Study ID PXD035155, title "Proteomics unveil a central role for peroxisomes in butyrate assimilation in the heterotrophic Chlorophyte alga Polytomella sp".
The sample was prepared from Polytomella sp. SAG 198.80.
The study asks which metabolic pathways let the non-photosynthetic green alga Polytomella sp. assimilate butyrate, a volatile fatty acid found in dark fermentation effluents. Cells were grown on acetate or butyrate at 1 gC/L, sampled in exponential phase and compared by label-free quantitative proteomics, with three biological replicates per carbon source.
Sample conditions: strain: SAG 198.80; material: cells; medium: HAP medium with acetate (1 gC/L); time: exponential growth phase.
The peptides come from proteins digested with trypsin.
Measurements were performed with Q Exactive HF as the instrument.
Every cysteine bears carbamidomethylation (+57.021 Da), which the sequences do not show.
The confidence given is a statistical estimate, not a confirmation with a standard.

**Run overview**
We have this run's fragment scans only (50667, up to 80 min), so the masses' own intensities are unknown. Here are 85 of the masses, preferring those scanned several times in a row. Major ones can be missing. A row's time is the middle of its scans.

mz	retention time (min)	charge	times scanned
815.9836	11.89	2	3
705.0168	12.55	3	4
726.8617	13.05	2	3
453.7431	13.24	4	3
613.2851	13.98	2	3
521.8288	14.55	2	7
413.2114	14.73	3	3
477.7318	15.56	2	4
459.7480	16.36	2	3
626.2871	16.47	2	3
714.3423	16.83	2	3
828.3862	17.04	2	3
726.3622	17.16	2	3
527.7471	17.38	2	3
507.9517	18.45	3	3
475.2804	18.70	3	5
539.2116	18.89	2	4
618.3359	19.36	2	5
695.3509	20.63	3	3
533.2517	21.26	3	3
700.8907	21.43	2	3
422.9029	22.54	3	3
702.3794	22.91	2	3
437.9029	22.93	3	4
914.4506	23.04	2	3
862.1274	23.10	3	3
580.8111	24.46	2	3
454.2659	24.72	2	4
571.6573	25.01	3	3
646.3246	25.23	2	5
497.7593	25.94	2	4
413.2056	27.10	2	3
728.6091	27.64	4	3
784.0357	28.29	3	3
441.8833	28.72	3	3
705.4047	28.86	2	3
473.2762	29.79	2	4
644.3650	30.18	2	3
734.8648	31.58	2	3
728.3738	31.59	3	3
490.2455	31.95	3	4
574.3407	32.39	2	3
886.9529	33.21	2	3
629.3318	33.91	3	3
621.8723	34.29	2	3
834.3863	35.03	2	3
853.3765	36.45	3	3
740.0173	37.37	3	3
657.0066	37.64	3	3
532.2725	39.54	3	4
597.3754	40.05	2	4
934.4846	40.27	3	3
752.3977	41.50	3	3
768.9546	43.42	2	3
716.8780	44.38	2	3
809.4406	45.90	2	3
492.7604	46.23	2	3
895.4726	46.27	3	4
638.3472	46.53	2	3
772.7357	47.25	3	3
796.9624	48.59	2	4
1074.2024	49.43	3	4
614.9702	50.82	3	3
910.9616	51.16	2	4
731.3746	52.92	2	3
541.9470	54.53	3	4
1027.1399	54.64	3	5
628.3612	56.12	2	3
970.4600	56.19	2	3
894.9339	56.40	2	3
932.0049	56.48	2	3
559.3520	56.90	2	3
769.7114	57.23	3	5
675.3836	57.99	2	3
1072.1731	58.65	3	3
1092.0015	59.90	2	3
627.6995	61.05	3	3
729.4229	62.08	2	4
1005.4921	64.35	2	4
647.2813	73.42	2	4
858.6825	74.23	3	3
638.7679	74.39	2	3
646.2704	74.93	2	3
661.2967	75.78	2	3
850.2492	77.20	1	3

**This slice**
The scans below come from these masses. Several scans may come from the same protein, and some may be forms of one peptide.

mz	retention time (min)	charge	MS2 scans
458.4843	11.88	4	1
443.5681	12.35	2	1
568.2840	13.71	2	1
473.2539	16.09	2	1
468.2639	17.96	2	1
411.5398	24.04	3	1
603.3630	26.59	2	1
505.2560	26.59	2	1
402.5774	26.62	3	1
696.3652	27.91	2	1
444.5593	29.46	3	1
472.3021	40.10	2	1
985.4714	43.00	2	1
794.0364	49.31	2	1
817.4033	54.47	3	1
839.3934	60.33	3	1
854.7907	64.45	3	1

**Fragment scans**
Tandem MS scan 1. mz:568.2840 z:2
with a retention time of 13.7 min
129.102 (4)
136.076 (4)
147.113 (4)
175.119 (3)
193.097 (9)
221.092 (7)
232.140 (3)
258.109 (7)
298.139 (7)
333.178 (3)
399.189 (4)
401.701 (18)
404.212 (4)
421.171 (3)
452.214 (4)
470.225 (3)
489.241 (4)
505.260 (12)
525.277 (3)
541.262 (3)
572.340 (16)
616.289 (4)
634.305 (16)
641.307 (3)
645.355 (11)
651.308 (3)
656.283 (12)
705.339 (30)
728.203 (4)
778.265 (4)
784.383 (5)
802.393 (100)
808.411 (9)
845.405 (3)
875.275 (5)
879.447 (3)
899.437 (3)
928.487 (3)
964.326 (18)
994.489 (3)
ID: GYIPAETAADK
Estimated probability: 0.99
From: 1-deoxy-D-xylulose-5-phosphate synthase (PPAR00522_LOCUS18701, A0A7S0YPI9, Polytomella parva)
Marked peaks:
129.102 (4) (y1-H2O)
136.076 (4) (imm(Y))
147.113 (4) (y1)
175.119 (3) (?)
193.097 (9) (a2)
221.092 (7) (b2)
232.140 (3) (?)
258.109 (7) (int(AAD))
298.139 (7) (int(PAE))
333.178 (3) (y3)
399.189 (4) (int(PAET))
401.701 (18) (y8++)
404.212 (4) (y4)
421.171 (3) (?)
452.214 (4) (?)
470.225 (3) (int(PAETA))
489.241 (4) (?)
505.260 (12) (y5)
525.277 (3) (?)
541.262 (3) (int(PAETAA))
572.340 (16) (?)
616.289 (4) (y6-H2O)
634.305 (16) (y6)
641.307 (3) (?)
645.355 (11) (?)
651.308 (3) (?)
656.283 (12) (?)
705.339 (30) (y7)
728.203 (4) (?)
778.265 (4) (?)
784.383 (5) (y8-H2O)
802.393 (100) (y8)
808.411 (9) (?)
845.405 (3) (?)
875.275 (5) (?)
879.447 (3) (?)
899.437 (3) (?)
928.487 (3) (?)
964.326 (18) (?)
994.489 (3) (?)

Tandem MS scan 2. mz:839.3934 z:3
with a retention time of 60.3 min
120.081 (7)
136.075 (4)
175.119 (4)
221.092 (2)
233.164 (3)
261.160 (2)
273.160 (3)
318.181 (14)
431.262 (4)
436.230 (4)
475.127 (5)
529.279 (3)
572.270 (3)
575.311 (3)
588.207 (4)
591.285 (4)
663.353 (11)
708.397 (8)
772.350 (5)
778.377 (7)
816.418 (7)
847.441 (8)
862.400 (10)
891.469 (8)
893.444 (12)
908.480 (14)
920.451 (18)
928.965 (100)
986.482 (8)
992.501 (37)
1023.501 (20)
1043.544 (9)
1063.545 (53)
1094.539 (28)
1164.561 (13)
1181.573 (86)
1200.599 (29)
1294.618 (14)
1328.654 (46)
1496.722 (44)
ID: YGIDDEDVLDSLSADAEEYLKR
Estimated probability: 0.90
From: PRP1 splicing factor N-terminal domain-containing protein (PPAR00522_LOCUS13048, A0A7S0YI54, Polytomella parva)
Marked peaks:
120.081 (7) (?)
136.075 (4) (imm(Y))
175.119 (4) (y1)
221.092 (2) (b2)
233.164 (3) (?)
261.160 (2) (?)
273.160 (3) (?)
318.181 (14) (?)
431.262 (4) (?)
436.230 (4) (?)
475.127 (5) (int(DDED))
529.279 (3) (?)
572.270 (3) (?)
575.311 (3) (?)
588.207 (4) (?)
591.285 (4) (y10++)
663.353 (11) (?)
708.397 (8) (y5)
772.350 (5) (?)
778.377 (7) (?)
816.418 (7) (?)
847.441 (8) (?)
862.400 (10) (?)
891.469 (8) (y7-NH3)
893.444 (12) (?)
908.480 (14) (y7)
920.451 (18) (?)
928.965 (100) (?)
986.482 (8) (?)
992.501 (37) (?)
1023.501 (20) (y8)
1043.544 (9) (?)
1063.545 (53) (?)
1094.539 (28) (y9)
1164.561 (13) (y10-NH3)
1181.573 (86) (y10)
1200.599 (29) (?)
1294.618 (14) (?)
1328.654 (46) (?)
1496.722 (44) (y13)

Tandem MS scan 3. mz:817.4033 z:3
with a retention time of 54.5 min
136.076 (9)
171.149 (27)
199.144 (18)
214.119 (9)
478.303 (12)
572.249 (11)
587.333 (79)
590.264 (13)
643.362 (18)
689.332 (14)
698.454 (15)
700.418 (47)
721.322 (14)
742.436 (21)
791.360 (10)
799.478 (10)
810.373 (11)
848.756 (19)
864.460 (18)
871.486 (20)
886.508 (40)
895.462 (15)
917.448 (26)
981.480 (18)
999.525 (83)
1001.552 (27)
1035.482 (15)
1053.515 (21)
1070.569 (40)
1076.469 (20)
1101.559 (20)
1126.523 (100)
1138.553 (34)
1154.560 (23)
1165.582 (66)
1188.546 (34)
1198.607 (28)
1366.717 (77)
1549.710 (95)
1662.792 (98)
ID: VNLIGEHIDYMDYSVLPMAIR with an M+1 precursor
Estimated probability: 0.65
Could also be: VN[+0.9840]LIGEHIDYMDYSVLPMAIR (0.20)
From: Galactokinase (PPAR00522_LOCUS5636, A0A7S0UU43, Polytomella parva)
Marked peaks (first sequence):
136.076 (9) (imm(Y))
171.149 (27) (?)
199.144 (18) (?)
214.119 (9) (b2)
478.303 (12) (?)
572.249 (11) (?)
587.333 (79) (y5)
590.264 (13) (?)
643.362 (18) (?)
689.332 (14) (?)
698.454 (15) (?)
700.418 (47) (y6)
721.322 (14) (?)
742.436 (21) (?)
791.360 (10) (?)
799.478 (10) (y7)
810.373 (11) (?)
848.756 (19) (?)
864.460 (18) (?)
871.486 (20) (?)
886.508 (40) (?)
895.462 (15) (?)
917.448 (26) (?)
981.480 (18) (?)
999.525 (83) (?)
1001.552 (27) (?)
1035.482 (15) (?)
1053.515 (21) (?)
1070.569 (40) (?)
1076.469 (20) (?)
1101.559 (20) (?)
1126.523 (100) (?)
1138.553 (34) (?)
1154.560 (23) (?)
1165.582 (66) (?)
1188.546 (34) (?)
1198.607 (28) (?)
1366.717 (77) (?)
1549.710 (95) (?)
1662.792 (98) (?)

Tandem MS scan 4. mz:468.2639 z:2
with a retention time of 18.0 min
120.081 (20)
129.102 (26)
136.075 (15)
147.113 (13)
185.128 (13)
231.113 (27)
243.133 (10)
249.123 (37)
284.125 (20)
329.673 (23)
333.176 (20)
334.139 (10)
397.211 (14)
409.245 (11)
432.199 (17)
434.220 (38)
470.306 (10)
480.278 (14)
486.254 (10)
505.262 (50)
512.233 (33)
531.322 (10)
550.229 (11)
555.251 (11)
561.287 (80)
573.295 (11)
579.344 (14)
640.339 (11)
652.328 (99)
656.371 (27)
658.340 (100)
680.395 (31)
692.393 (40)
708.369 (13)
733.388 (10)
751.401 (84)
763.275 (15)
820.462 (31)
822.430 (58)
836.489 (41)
ID: IAVFATGEK
Estimated probability: 0.99
From: CL1 (PPAR00522_LOCUS19271, A0A7S0VN06, Polytomella parva)
Marked peaks:
120.081 (20) (imm(F))
129.102 (26) (y1-H2O)
136.075 (15) (?)
147.113 (13) (y1)
185.128 (13) (b2)
231.113 (27) (?)
243.133 (10) (?)
249.123 (37) (?)
284.125 (20) (?)
329.673 (23) (?)
333.176 (20) (y3)
334.139 (10) (?)
397.211 (14) (?)
409.245 (11) (?)
432.199 (17) (?)
434.220 (38) (y4)
470.306 (10) (?)
480.278 (14) (?)
486.254 (10) (?)
505.262 (50) (y5)
512.233 (33) (?)
531.322 (10) (?)
550.229 (11) (?)
555.251 (11) (?)
561.287 (80) (?)
573.295 (11) (?)
579.344 (14) (?)
640.339 (11) (?)
652.328 (99) (y6)
656.371 (27) (?)
658.340 (100) (?)
680.395 (31) (?)
692.393 (40) (?)
708.369 (13) (?)
733.388 (10) (y7-H2O)
751.401 (84) (y7)
763.275 (15) (?)
820.462 (31) (?)
822.430 (58) (y8)
836.489 (41) (?)

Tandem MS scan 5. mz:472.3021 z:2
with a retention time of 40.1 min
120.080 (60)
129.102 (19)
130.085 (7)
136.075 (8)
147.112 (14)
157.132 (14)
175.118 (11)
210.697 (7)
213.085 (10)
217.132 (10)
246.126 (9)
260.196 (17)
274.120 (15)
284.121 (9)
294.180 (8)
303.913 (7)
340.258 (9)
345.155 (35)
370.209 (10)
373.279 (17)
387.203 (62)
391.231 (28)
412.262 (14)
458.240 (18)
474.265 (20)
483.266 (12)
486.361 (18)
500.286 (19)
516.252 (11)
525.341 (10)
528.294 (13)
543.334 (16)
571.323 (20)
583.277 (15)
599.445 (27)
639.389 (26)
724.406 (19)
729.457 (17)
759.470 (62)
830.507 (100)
ID: LACLLLLK
Estimated probability: 0.99
From: Galactokinase (PPAR00522_LOCUS5636, A0A7S0UU43, Polytomella parva)
Marked peaks:
120.080 (60) (?)
129.102 (19) (y1-H2O)
130.085 (7) (y1-NH3)
136.075 (8) (?)
147.112 (14) (y1)
157.132 (14) (a2)
175.118 (11) (?)
210.697 (7) (?)
213.085 (10) (?)
217.132 (10) (?)
246.126 (9) (int(CL-CO))
260.196 (17) (y2)
274.120 (15) (int(CL))
284.121 (9) (?)
294.180 (8) (?)
303.913 (7) (?)
340.258 (9) (int(LLL))
345.155 (35) (b3)
370.209 (10) (?)
373.279 (17) (y3)
387.203 (62) (int(CLL))
391.231 (28) (?)
412.262 (14) (?)
458.240 (18) (b4)
474.265 (20) (?)
483.266 (12) (?)
486.361 (18) (y4)
500.286 (19) (int(CLLL))
516.252 (11) (?)
525.341 (10) (?)
528.294 (13) (?)
543.334 (16) (?)
571.323 (20) (b5)
583.277 (15) (?)
599.445 (27) (y5)
639.389 (26) (?)
724.406 (19) (?)
729.457 (17) (?)
759.470 (62) (y6)
830.507 (100) (y7)

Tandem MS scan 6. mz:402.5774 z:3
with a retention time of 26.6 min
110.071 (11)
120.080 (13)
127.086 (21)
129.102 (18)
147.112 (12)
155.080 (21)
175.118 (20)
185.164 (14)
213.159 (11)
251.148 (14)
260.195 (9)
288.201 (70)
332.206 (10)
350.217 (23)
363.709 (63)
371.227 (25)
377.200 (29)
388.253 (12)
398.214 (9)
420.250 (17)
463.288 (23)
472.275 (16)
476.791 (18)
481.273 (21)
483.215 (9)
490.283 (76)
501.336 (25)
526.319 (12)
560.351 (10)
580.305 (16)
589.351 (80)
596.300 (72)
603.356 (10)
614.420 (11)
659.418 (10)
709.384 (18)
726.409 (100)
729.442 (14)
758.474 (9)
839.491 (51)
ID: GPVLIHVLTEK
Estimated probability: 0.99
From: 1-deoxy-D-xylulose-5-phosphate synthase (PPAR00522_LOCUS18701, A0A7S0YPI9, Polytomella parva)
Marked peaks:
110.071 (11) (imm(H))
120.080 (13) (?)
127.086 (21) (a2)
129.102 (18) (y1-H2O)
147.112 (12) (y1)
155.080 (21) (b2)
175.118 (20) (?)
185.164 (14) (int(VL-CO))
213.159 (11) (int(VL))
251.148 (14) (int(IH))
260.195 (9) (?)
288.201 (70) (?)
332.206 (10) (?)
350.217 (23) (int(IHV))
363.709 (63) (y6++)
371.227 (25) (?)
377.200 (29) (y3)
388.253 (12) (?)
398.214 (9) (?)
420.250 (17) (y7++)
463.288 (23) (?)
472.275 (16) (y4-H2O)
476.791 (18) (y8++)
481.273 (21) (?)
483.215 (9) (?)
490.283 (76) (y4)
501.336 (25) (?)
526.319 (12) (y9++)
560.351 (10) (int(PVLIH))
580.305 (16) (?)
589.351 (80) (y5)
596.300 (72) (?)
603.356 (10) (?)
614.420 (11) (?)
659.418 (10) (int(PVLIHV))
709.384 (18) (y6-NH3)
726.409 (100) (y6)
729.442 (14) (?)
758.474 (9) (?)
839.491 (51) (y7)

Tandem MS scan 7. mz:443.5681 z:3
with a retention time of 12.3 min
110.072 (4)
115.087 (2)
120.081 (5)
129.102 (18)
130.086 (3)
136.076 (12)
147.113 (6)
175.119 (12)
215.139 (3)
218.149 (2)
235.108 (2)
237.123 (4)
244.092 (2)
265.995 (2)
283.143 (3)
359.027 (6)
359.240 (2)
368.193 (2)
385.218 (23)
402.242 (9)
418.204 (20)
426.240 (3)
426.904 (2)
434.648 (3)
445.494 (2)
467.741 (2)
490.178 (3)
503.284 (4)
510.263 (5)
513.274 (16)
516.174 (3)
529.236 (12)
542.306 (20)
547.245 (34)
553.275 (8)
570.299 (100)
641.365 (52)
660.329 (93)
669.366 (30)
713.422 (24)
ID: RIDQGVLENER
Estimated probability: 0.99
From: Galactokinase (PPAR00522_LOCUS5636, A0A7S0UU43, Polytomella parva)
Marked peaks:
110.072 (4) (?)
115.087 (2) (?)
120.081 (5) (?)
129.102 (18) (?)
130.086 (3) (?)
136.076 (12) (?)
147.113 (6) (?)
175.119 (12) (y1)
215.139 (3) (?)
218.149 (2) (?)
235.108 (2) (?)
237.123 (4) (?)
244.092 (2) (int(DQ))
265.995 (2) (?)
283.143 (3) (?)
359.027 (6) (?)
359.240 (2) (?)
368.193 (2) (b3-NH3)
385.218 (23) (b3)
402.242 (9) (?)
418.204 (20) (y3)
426.240 (3) (?)
426.904 (2) (?)
434.648 (3) (?)
445.494 (2) (?)
467.741 (2) (?)
490.178 (3) (?)
503.284 (4) (?)
510.263 (5) (?)
513.274 (16) (b4)
516.174 (3) (?)
529.236 (12) (y4-H2O)
542.306 (20) (a5)
547.245 (34) (y4)
553.275 (8) (b5-NH3)
570.299 (100) (b5)
641.365 (52) (?)
660.329 (93) (y5)
669.366 (30) (b6)
713.422 (24) (?)

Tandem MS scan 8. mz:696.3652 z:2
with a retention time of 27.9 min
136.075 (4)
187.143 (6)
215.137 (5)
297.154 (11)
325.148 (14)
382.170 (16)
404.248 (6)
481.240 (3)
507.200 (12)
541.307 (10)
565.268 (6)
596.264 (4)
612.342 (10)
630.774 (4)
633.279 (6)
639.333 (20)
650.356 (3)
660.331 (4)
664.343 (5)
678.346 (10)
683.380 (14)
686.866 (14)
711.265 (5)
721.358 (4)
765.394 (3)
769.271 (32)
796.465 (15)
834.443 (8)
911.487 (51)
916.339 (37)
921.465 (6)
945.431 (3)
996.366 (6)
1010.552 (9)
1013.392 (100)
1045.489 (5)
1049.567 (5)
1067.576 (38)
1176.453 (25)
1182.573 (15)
ID: GN[-17.0265]GIGVDLAAHGISK
Estimated probability: 0.70
From: 1-deoxy-D-xylulose-5-phosphate synthase (PPAR00522_LOCUS18701, A0A7S0YPI9, Polytomella parva), if the peptide is right
Marked peaks:
136.075 (4) (?)
187.143 (6) (?)
215.137 (5) (?)
297.154 (11) (a4)
325.148 (14) (b4)
382.170 (16) (b5)
404.248 (6) (y4)
481.240 (3) (b6)
507.200 (12) (?)
541.307 (10) (y5)
565.268 (6) (?)
596.264 (4) (b7)
612.342 (10) (y6)
630.774 (4) (?)
633.279 (6) (?)
639.333 (20) (?)
650.356 (3) (?)
660.331 (4) (?)
664.343 (5) (?)
678.346 (10) (?)
683.380 (14) (y7)
686.866 (14) (?)
711.265 (5) (?)
721.358 (4) (?)
765.394 (3) (?)
769.271 (32) (?)
796.465 (15) (y8)
834.443 (8) (?)
911.487 (51) (y9)
916.339 (37) (?)
921.465 (6) (?)
945.431 (3) (?)
996.366 (6) (?)
1010.552 (9) (y10)
1013.392 (100) (?)
1045.489 (5) (b12)
1049.567 (5) (y11-H2O)
1067.576 (38) (y11)
1176.453 (25) (?)
1182.573 (15) (?)

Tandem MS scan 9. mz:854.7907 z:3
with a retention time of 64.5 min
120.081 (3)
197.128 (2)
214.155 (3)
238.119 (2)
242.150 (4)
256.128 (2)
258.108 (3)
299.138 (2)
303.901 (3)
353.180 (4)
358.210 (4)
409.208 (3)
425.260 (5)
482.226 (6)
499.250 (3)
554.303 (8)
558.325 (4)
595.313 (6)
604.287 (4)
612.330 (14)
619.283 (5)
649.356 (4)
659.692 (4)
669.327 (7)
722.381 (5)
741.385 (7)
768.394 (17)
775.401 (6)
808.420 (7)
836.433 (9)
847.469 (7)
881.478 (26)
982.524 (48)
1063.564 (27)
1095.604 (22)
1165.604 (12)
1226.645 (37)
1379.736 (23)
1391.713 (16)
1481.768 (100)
ID: QIQELAGILDPSAMLTLVDEHIR
Estimated probability: 0.99
From: Galactokinase (PPAR00522_LOCUS5636, A0A7S0UU43, Polytomella parva)
Marked peaks:
120.081 (3) (?)
197.128 (2) (?)
214.155 (3) (a2)
238.119 (2) (int(PSA-H2O))
242.150 (4) (b2)
256.128 (2) (int(PSA))
258.108 (3) (int(QE))
299.138 (2) (?)
303.901 (3) (?)
353.180 (4) (b3-NH3)
358.210 (4) (?)
409.208 (3) (?)
425.260 (5) (y3)
482.226 (6) (b4-NH3)
499.250 (3) (b4)
554.303 (8) (y4)
558.325 (4) (?)
595.313 (6) (b5-NH3)
604.287 (4) (?)
612.330 (14) (b5)
619.283 (5) (?)
649.356 (4) (y11++)
659.692 (4) (?)
669.327 (7) (y5)
722.381 (5) (b7-H2O)
741.385 (7) (y13++)
768.394 (17) (y6)
775.401 (6) (?)
808.420 (7) (?)
836.433 (9) (b8-NH3)
847.469 (7) (?)
881.478 (26) (y7)
982.524 (48) (y8)
1063.564 (27) (b10-H2O)
1095.604 (22) (y9)
1165.604 (12) (?)
1226.645 (37) (y10)
1379.736 (23) (?)
1391.713 (16) (?)
1481.768 (100) (y13)

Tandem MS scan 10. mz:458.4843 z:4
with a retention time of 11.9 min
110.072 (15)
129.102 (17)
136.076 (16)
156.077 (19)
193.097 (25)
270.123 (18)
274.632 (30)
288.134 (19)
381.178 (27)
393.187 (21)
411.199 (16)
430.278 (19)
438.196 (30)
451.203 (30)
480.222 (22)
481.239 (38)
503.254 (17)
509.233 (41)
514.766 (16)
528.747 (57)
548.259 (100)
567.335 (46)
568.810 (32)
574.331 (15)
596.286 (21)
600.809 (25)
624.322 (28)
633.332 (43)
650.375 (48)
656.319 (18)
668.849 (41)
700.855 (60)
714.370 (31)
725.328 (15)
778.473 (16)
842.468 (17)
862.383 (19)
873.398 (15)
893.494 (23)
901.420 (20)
ID: GYIPAETAADKM[+15.9949]HGVVR
Estimated probability: 0.90
From: 1-deoxy-D-xylulose-5-phosphate synthase (PPAR00522_LOCUS18701, A0A7S0YPI9, Polytomella parva)
Marked peaks:
110.072 (15) (imm(H))
129.102 (17) (?)
136.076 (16) (imm(Y))
156.077 (19) (?)
193.097 (25) (a2)
270.123 (18) (?)
274.632 (30) (?)
288.134 (19) (?)
381.178 (27) (?)
393.187 (21) (?)
411.199 (16) (?)
430.278 (19) (y4)
438.196 (30) (?)
451.203 (30) (?)
480.222 (22) (?)
481.239 (38) (?)
503.254 (17) (?)
509.233 (41) (?)
514.766 (16) (y9++)
528.747 (57) (?)
548.259 (100) (?)
567.335 (46) (y5)
568.810 (32) (y11-CH4SO++)
574.331 (15) (?)
596.286 (21) (?)
600.809 (25) (y11++)
624.322 (28) (?)
633.332 (43) (?)
650.375 (48) (y6-CH4SO)
656.319 (18) (y12-H2O++)
668.849 (41) (y13-CH4SO++)
700.855 (60) (y13++)
714.370 (31) (y6)
725.328 (15) (?)
778.473 (16) (?)
842.468 (17) (y7)
862.383 (19) (?)
873.398 (15) (?)
893.494 (23) (y8-CH4SO)
901.420 (20) (?)

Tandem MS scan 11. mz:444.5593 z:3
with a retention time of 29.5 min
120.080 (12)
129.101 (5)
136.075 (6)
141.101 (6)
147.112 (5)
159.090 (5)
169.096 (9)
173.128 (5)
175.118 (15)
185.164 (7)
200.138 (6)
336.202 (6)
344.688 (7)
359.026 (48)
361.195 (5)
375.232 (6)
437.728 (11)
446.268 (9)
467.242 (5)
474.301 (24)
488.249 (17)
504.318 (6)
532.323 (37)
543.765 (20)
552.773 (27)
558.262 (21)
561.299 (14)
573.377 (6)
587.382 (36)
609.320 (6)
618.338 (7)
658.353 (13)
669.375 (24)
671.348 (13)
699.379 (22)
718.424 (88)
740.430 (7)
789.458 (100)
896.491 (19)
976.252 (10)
ID: NLETWIEDRR
Estimated probability: 0.99
From: Uncharacterized protein (PPAR00522_LOCUS17300, A0A7S0YN40, Polytomella parva)
Marked peaks:
120.080 (12) (?)
129.101 (5) (?)
136.075 (6) (?)
141.101 (6) (?)
147.112 (5) (?)
159.090 (5) (imm(W))
169.096 (9) (?)
173.128 (5) (?)
175.118 (15) (y1)
185.164 (7) (?)
200.138 (6) (a2)
336.202 (6) (?)
344.688 (7) (y5++)
359.026 (48) (?)
361.195 (5) (?)
375.232 (6) (?)
437.728 (11) (y6++)
446.268 (9) (?)
467.242 (5) (?)
474.301 (24) (?)
488.249 (17) (y7++)
504.318 (6) (?)
532.323 (37) (?)
543.765 (20) (y8-H2O++)
552.773 (27) (y8++)
558.262 (21) (y4-NH3)
561.299 (14) (?)
573.377 (6) (?)
587.382 (36) (?)
609.320 (6) (y9++)
618.338 (7) (?)
658.353 (13) (?)
669.375 (24) (?)
671.348 (13) (y5-NH3)
699.379 (22) (?)
718.424 (88) (?)
740.430 (7) (?)
789.458 (100) (?)
896.491 (19) (?)
976.252 (10) (?)

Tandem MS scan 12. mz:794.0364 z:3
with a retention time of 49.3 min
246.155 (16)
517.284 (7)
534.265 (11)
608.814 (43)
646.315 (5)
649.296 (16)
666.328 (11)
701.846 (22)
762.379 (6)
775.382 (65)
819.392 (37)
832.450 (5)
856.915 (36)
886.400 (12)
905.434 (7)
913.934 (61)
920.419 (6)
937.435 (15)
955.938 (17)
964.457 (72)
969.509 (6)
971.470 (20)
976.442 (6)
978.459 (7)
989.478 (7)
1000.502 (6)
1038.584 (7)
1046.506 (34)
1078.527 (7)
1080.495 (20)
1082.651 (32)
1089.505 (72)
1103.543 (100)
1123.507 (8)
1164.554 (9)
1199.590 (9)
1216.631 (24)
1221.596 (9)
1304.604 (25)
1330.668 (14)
ID: AMSYTNYFADSLIAEADRDAR
Estimated probability: 0.99
From: 1-deoxy-D-xylulose-5-phosphate synthase (PPAR00522_LOCUS18701, A0A7S0YPI9, Polytomella parva)
Marked peaks:
246.155 (16) (y2)
517.284 (7) (y4)
534.265 (11) (?)
608.814 (43) (y11++)
646.315 (5) (?)
649.296 (16) (?)
666.328 (11) (y12++)
701.846 (22) (y13++)
762.379 (6) (?)
775.382 (65) (y14++)
819.392 (37) (?)
832.450 (5) (?)
856.915 (36) (y15++)
886.400 (12) (y8-NH3)
905.434 (7) (?)
913.934 (61) (y16++)
920.419 (6) (?)
937.435 (15) (?)
955.938 (17) (y17-NH3++)
964.457 (72) (y17++)
969.509 (6) (?)
971.470 (20) (?)
976.442 (6) (?)
978.459 (7) (?)
989.478 (7) (?)
1000.502 (6) (?)
1038.584 (7) (?)
1046.506 (34) (?)
1078.527 (7) (?)
1080.495 (20) (y19-H2O++)
1082.651 (32) (?)
1089.505 (72) (y19++)
1103.543 (100) (?)
1123.507 (8) (?)
1164.554 (9) (?)
1199.590 (9) (y11-NH3)
1216.631 (24) (y11)
1221.596 (9) (?)
1304.604 (25) (?)
1330.668 (14) (?)
Likely interfering peptide: AEGFQLQYLNIGGGLGIDYSHK, 3+, precursor 794.07. Ions: 534.265 y4, 646.315 b6, 649.296 y5, 762.379 y6, 819.392 y7, 937.435 b8, 1103.543 y11, 1330.668 y13

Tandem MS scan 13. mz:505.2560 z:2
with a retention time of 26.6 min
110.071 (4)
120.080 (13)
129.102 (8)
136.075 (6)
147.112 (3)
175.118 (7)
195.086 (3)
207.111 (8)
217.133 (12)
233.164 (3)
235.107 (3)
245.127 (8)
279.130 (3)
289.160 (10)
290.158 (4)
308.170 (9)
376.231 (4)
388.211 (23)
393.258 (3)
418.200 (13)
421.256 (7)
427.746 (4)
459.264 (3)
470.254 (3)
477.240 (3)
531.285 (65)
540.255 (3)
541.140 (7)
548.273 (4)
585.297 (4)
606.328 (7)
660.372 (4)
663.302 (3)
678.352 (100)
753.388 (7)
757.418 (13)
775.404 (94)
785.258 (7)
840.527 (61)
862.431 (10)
ID: FSPFLENR
Estimated probability: 0.99
From: Peroxin-7 (PPAR00522_LOCUS16376, A0A7S0V849, Polytomella parva)
Marked peaks:
110.071 (4) (?)
120.080 (13) (imm(F))
129.102 (8) (?)
136.075 (6) (?)
147.112 (3) (?)
175.118 (7) (y1)
195.086 (3) (?)
207.111 (8) (a2)
217.133 (12) (int(PF-CO))
233.164 (3) (?)
235.107 (3) (b2)
245.127 (8) (int(PF))
279.130 (3) (?)
289.160 (10) (y2)
290.158 (4) (?)
308.170 (9) (?)
376.231 (4) (?)
388.211 (23) (?)
393.258 (3) (?)
418.200 (13) (y3)
421.256 (7) (?)
427.746 (4) (?)
459.264 (3) (?)
470.254 (3) (?)
477.240 (3) (?)
531.285 (65) (y4)
540.255 (3) (?)
541.140 (7) (?)
548.273 (4) (?)
585.297 (4) (?)
606.328 (7) (?)
660.372 (4) (?)
663.302 (3) (?)
678.352 (100) (y5)
753.388 (7) (?)
757.418 (13) (?)
775.404 (94) (y6)
785.258 (7) (?)
840.527 (61) (?)
862.431 (10) (y7)

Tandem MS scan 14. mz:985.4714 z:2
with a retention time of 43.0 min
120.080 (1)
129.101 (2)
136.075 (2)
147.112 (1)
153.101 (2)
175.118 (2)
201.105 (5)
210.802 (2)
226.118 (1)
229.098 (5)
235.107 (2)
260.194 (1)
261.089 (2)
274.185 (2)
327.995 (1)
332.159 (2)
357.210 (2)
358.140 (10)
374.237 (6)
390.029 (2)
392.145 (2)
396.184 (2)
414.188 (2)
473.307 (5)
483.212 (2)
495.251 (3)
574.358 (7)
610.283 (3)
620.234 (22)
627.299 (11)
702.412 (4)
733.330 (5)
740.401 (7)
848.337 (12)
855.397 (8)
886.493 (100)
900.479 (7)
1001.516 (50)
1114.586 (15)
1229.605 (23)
ID: YAPMEFDIDPSQTVNIK with an M+2 precursor
Estimated probability: 0.99
From: Galactokinase (PPAR00522_LOCUS5636, A0A7S0UU43, Polytomella parva)
Marked peaks:
120.080 (1) (imm(F))
129.101 (2) (y1-H2O)
136.075 (2) (imm(Y))
147.112 (1) (y1)
153.101 (2) (?)
175.118 (2) (?)
201.105 (5) (int(PM-CO))
210.802 (2) (?)
226.118 (1) (?)
229.098 (5) (int(PM))
235.107 (2) (b2)
260.194 (1) (y2)
261.089 (2) (int(ME))
274.185 (2) (?)
327.995 (1) (?)
332.159 (2) (b3)
357.210 (2) (y3-NH3)
358.140 (10) (int(PME))
374.237 (6) (y3)
390.029 (2) (?)
392.145 (2) (int(EFD))
396.184 (2) (?)
414.188 (2) (?)
473.307 (5) (y4)
483.212 (2) (?)
495.251 (3) (?)
574.358 (7) (y5)
610.283 (3) (?)
620.234 (22) (int(PMEFD))
627.299 (11) (?)
702.412 (4) (y6)
733.330 (5) (?)
740.401 (7) (?)
848.337 (12) (?)
855.397 (8) (?)
886.493 (100) (y8)
900.479 (7) (?)
1001.516 (50) (y9)
1114.586 (15) (y10)
1229.605 (23) (?)

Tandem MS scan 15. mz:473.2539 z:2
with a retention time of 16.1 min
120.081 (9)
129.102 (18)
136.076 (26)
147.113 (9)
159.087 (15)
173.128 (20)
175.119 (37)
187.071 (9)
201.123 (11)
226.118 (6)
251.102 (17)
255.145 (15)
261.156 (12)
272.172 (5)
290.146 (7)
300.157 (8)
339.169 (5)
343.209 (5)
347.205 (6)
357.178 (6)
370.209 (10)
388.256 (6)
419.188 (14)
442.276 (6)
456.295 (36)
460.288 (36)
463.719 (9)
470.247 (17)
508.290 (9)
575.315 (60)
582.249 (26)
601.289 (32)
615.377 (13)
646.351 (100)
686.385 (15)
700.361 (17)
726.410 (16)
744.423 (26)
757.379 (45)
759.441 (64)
ID: GEIADLATR
Estimated probability: 0.99
From: Galactokinase (PPAR00522_LOCUS5636, A0A7S0UU43, Polytomella parva)
Marked peaks:
120.081 (9) (?)
129.102 (18) (?)
136.076 (26) (?)
147.113 (9) (?)
159.087 (15) (?)
173.128 (20) (?)
175.119 (37) (y1)
187.071 (9) (b2)
201.123 (11) (?)
226.118 (6) (?)
251.102 (17) (?)
255.145 (15) (?)
261.156 (12) (?)
272.172 (5) (?)
290.146 (7) (?)
300.157 (8) (b3)
339.169 (5) (?)
343.209 (5) (?)
347.205 (6) (y3)
357.178 (6) (?)
370.209 (10) (?)
388.256 (6) (?)
419.188 (14) (?)
442.276 (6) (y4-H2O)
456.295 (36) (?)
460.288 (36) (y4)
463.719 (9) (?)
470.247 (17) (?)
508.290 (9) (?)
575.315 (60) (y5)
582.249 (26) (?)
601.289 (32) (?)
615.377 (13) (?)
646.351 (100) (y6)
686.385 (15) (?)
700.361 (17) (?)
726.410 (16) (?)
744.423 (26) (?)
757.379 (45) (?)
759.441 (64) (y7)

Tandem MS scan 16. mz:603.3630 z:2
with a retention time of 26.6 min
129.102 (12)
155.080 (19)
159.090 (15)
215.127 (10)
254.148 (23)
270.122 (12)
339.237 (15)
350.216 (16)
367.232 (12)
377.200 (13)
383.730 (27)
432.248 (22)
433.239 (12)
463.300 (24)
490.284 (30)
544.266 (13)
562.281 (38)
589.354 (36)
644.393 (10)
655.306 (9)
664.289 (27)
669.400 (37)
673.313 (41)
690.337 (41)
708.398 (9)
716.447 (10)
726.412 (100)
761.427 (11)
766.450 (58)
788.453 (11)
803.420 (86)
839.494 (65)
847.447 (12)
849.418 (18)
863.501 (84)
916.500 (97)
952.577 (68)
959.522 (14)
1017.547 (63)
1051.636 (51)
Same neutral mass as scan 6, at another charge and at about the same time. Recurring here: scan 6's b2, y3, y4, y5, y6 and y7.
ID: GPVLIHVLTEK
Estimated probability: 0.99
From: 1-deoxy-D-xylulose-5-phosphate synthase (PPAR00522_LOCUS18701, A0A7S0YPI9, Polytomella parva)
Marked peaks:
129.102 (12) (y1-H2O)
155.080 (19) (b2)
159.090 (15) (?)
215.127 (10) (?)
254.148 (23) (b3)
270.122 (12) (?)
339.237 (15) (a4)
350.216 (16) (int(IHV))
367.232 (12) (b4)
377.200 (13) (y3)
383.730 (27) (?)
432.248 (22) (?)
433.239 (12) (?)
463.300 (24) (int(VLIH))
490.284 (30) (y4)
544.266 (13) (?)
562.281 (38) (?)
589.354 (36) (y5)
644.393 (10) (?)
655.306 (9) (?)
664.289 (27) (?)
669.400 (37) (?)
673.313 (41) (?)
690.337 (41) (?)
708.398 (9) (y6-H2O)
716.447 (10) (b7)
726.412 (100) (y6)
761.427 (11) (?)
766.450 (58) (?)
788.453 (11) (?)
803.420 (86) (?)
839.494 (65) (y7)
847.447 (12) (?)
849.418 (18) (?)
863.501 (84) (?)
916.500 (97) (?)
952.577 (68) (y8)
959.522 (14) (?)
1017.547 (63) (?)
1051.636 (51) (y9)

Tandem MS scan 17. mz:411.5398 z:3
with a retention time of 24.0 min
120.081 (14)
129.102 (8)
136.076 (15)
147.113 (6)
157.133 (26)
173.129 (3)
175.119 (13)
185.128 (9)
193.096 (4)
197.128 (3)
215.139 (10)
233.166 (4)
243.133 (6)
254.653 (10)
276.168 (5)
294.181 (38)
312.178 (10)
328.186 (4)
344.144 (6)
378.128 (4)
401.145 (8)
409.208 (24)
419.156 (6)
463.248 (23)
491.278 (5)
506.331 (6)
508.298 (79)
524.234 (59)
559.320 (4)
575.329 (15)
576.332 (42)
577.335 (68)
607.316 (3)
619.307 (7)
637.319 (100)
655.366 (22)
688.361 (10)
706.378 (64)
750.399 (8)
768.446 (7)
ID: EDGYLFPVHR
Estimated probability: 0.99
From: Galactokinase (PPAR00522_LOCUS5636, A0A7S0UU43, Polytomella parva)
Marked peaks:
120.081 (14) (imm(F))
129.102 (8) (?)
136.076 (15) (imm(Y))
147.113 (6) (?)
157.133 (26) (?)
173.129 (3) (?)
175.119 (13) (y1)
185.128 (9) (?)
193.096 (4) (?)
197.128 (3) (?)
215.139 (10) (?)
233.166 (4) (?)
243.133 (6) (?)
254.653 (10) (y4++)
276.168 (5) (?)
294.181 (38) (?)
312.178 (10) (y2)
328.186 (4) (y5++)
344.144 (6) (?)
378.128 (4) (?)
401.145 (8) (?)
409.208 (24) (?)
419.156 (6) (?)
463.248 (23) (?)
491.278 (5) (?)
506.331 (6) (?)
508.298 (79) (y4)
524.234 (59) (?)
559.320 (4) (?)
575.329 (15) (?)
576.332 (42) (?)
577.335 (68) (?)
607.316 (3) (?)
619.307 (7) (?)
637.319 (100) (?)
655.366 (22) (y5)
688.361 (10) (?)
706.378 (64) (?)
750.399 (8) (?)
768.446 (7) (y6)

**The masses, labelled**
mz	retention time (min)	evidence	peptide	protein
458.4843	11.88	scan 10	GYIPAETAADKM[+15.9949]HGVVR	1-deoxy-D-xylulose-5-phosphate synthase (A0A7S0YPI9)
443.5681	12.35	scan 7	RIDQGVLENER	Galactokinase (A0A7S0UU43)
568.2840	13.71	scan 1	GYIPAETAADK	1-deoxy-D-xylulose-5-phosphate synthase (A0A7S0YPI9)
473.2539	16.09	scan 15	GEIADLATR	Galactokinase (A0A7S0UU43)
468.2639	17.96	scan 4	IAVFATGEK	CL1 (A0A7S0VN06)
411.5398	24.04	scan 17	EDGYLFPVHR	Galactokinase (A0A7S0UU43)
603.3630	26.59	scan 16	GPVLIHVLTEK	1-deoxy-D-xylulose-5-phosphate synthase (A0A7S0YPI9)
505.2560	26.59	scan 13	FSPFLENR	Peroxin-7 (A0A7S0V849)
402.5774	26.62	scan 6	GPVLIHVLTEK	1-deoxy-D-xylulose-5-phosphate synthase (A0A7S0YPI9)
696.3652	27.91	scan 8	GN[-17.0265]GIGVDLAAHGISK (uncertain)	1-deoxy-D-xylulose-5-phosphate synthase (A0A7S0YPI9), if the peptide is right
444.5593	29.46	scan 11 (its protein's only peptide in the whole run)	NLETWIEDRR	Uncharacterized protein (A0A7S0YN40) (rests on one peptide)
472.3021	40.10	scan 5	LACLLLLK	Galactokinase (A0A7S0UU43)
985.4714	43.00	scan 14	YAPMEFDIDPSQTVNIK with an M+2 precursor	Galactokinase (A0A7S0UU43)
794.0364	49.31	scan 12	AMSYTNYFADSLIAEADRDAR	1-deoxy-D-xylulose-5-phosphate synthase (A0A7S0YPI9)
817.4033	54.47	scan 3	VNLIGEHIDYMDYSVLPMAIR with an M+1 precursor (uncertain)	Galactokinase (A0A7S0UU43)
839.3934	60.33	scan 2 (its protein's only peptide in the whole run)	YGIDDEDVLDSLSADAEEYLKR	PRP1 splicing factor N-terminal domain-containing protein (A0A7S0YI54) (rests on one peptide)
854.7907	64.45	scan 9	QIQELAGILDPSAMLTLVDEHIR	Galactokinase (A0A7S0UU43)

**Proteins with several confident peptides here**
- Scans 1, 6, 10, 12 and 16: 4 peptides of 1-deoxy-D-xylulose-5-phosphate synthase (PPAR00522_LOCUS18701, A0A7S0YPI9, Polytomella parva). These scans cover residues 407-417, 420-436 and 451-471 of its 777 residues. Scan 8 may belong here too.
- Scans 3, 5, 7, 9, 14, 15 and 17: 7 peptides of Galactokinase (PPAR00522_LOCUS5636, A0A7S0UU43, Polytomella parva). These scans cover residues 51-71, 96-112, 184-192, 283-290, 308-330, 369-378 and 512-522 of its 542 residues.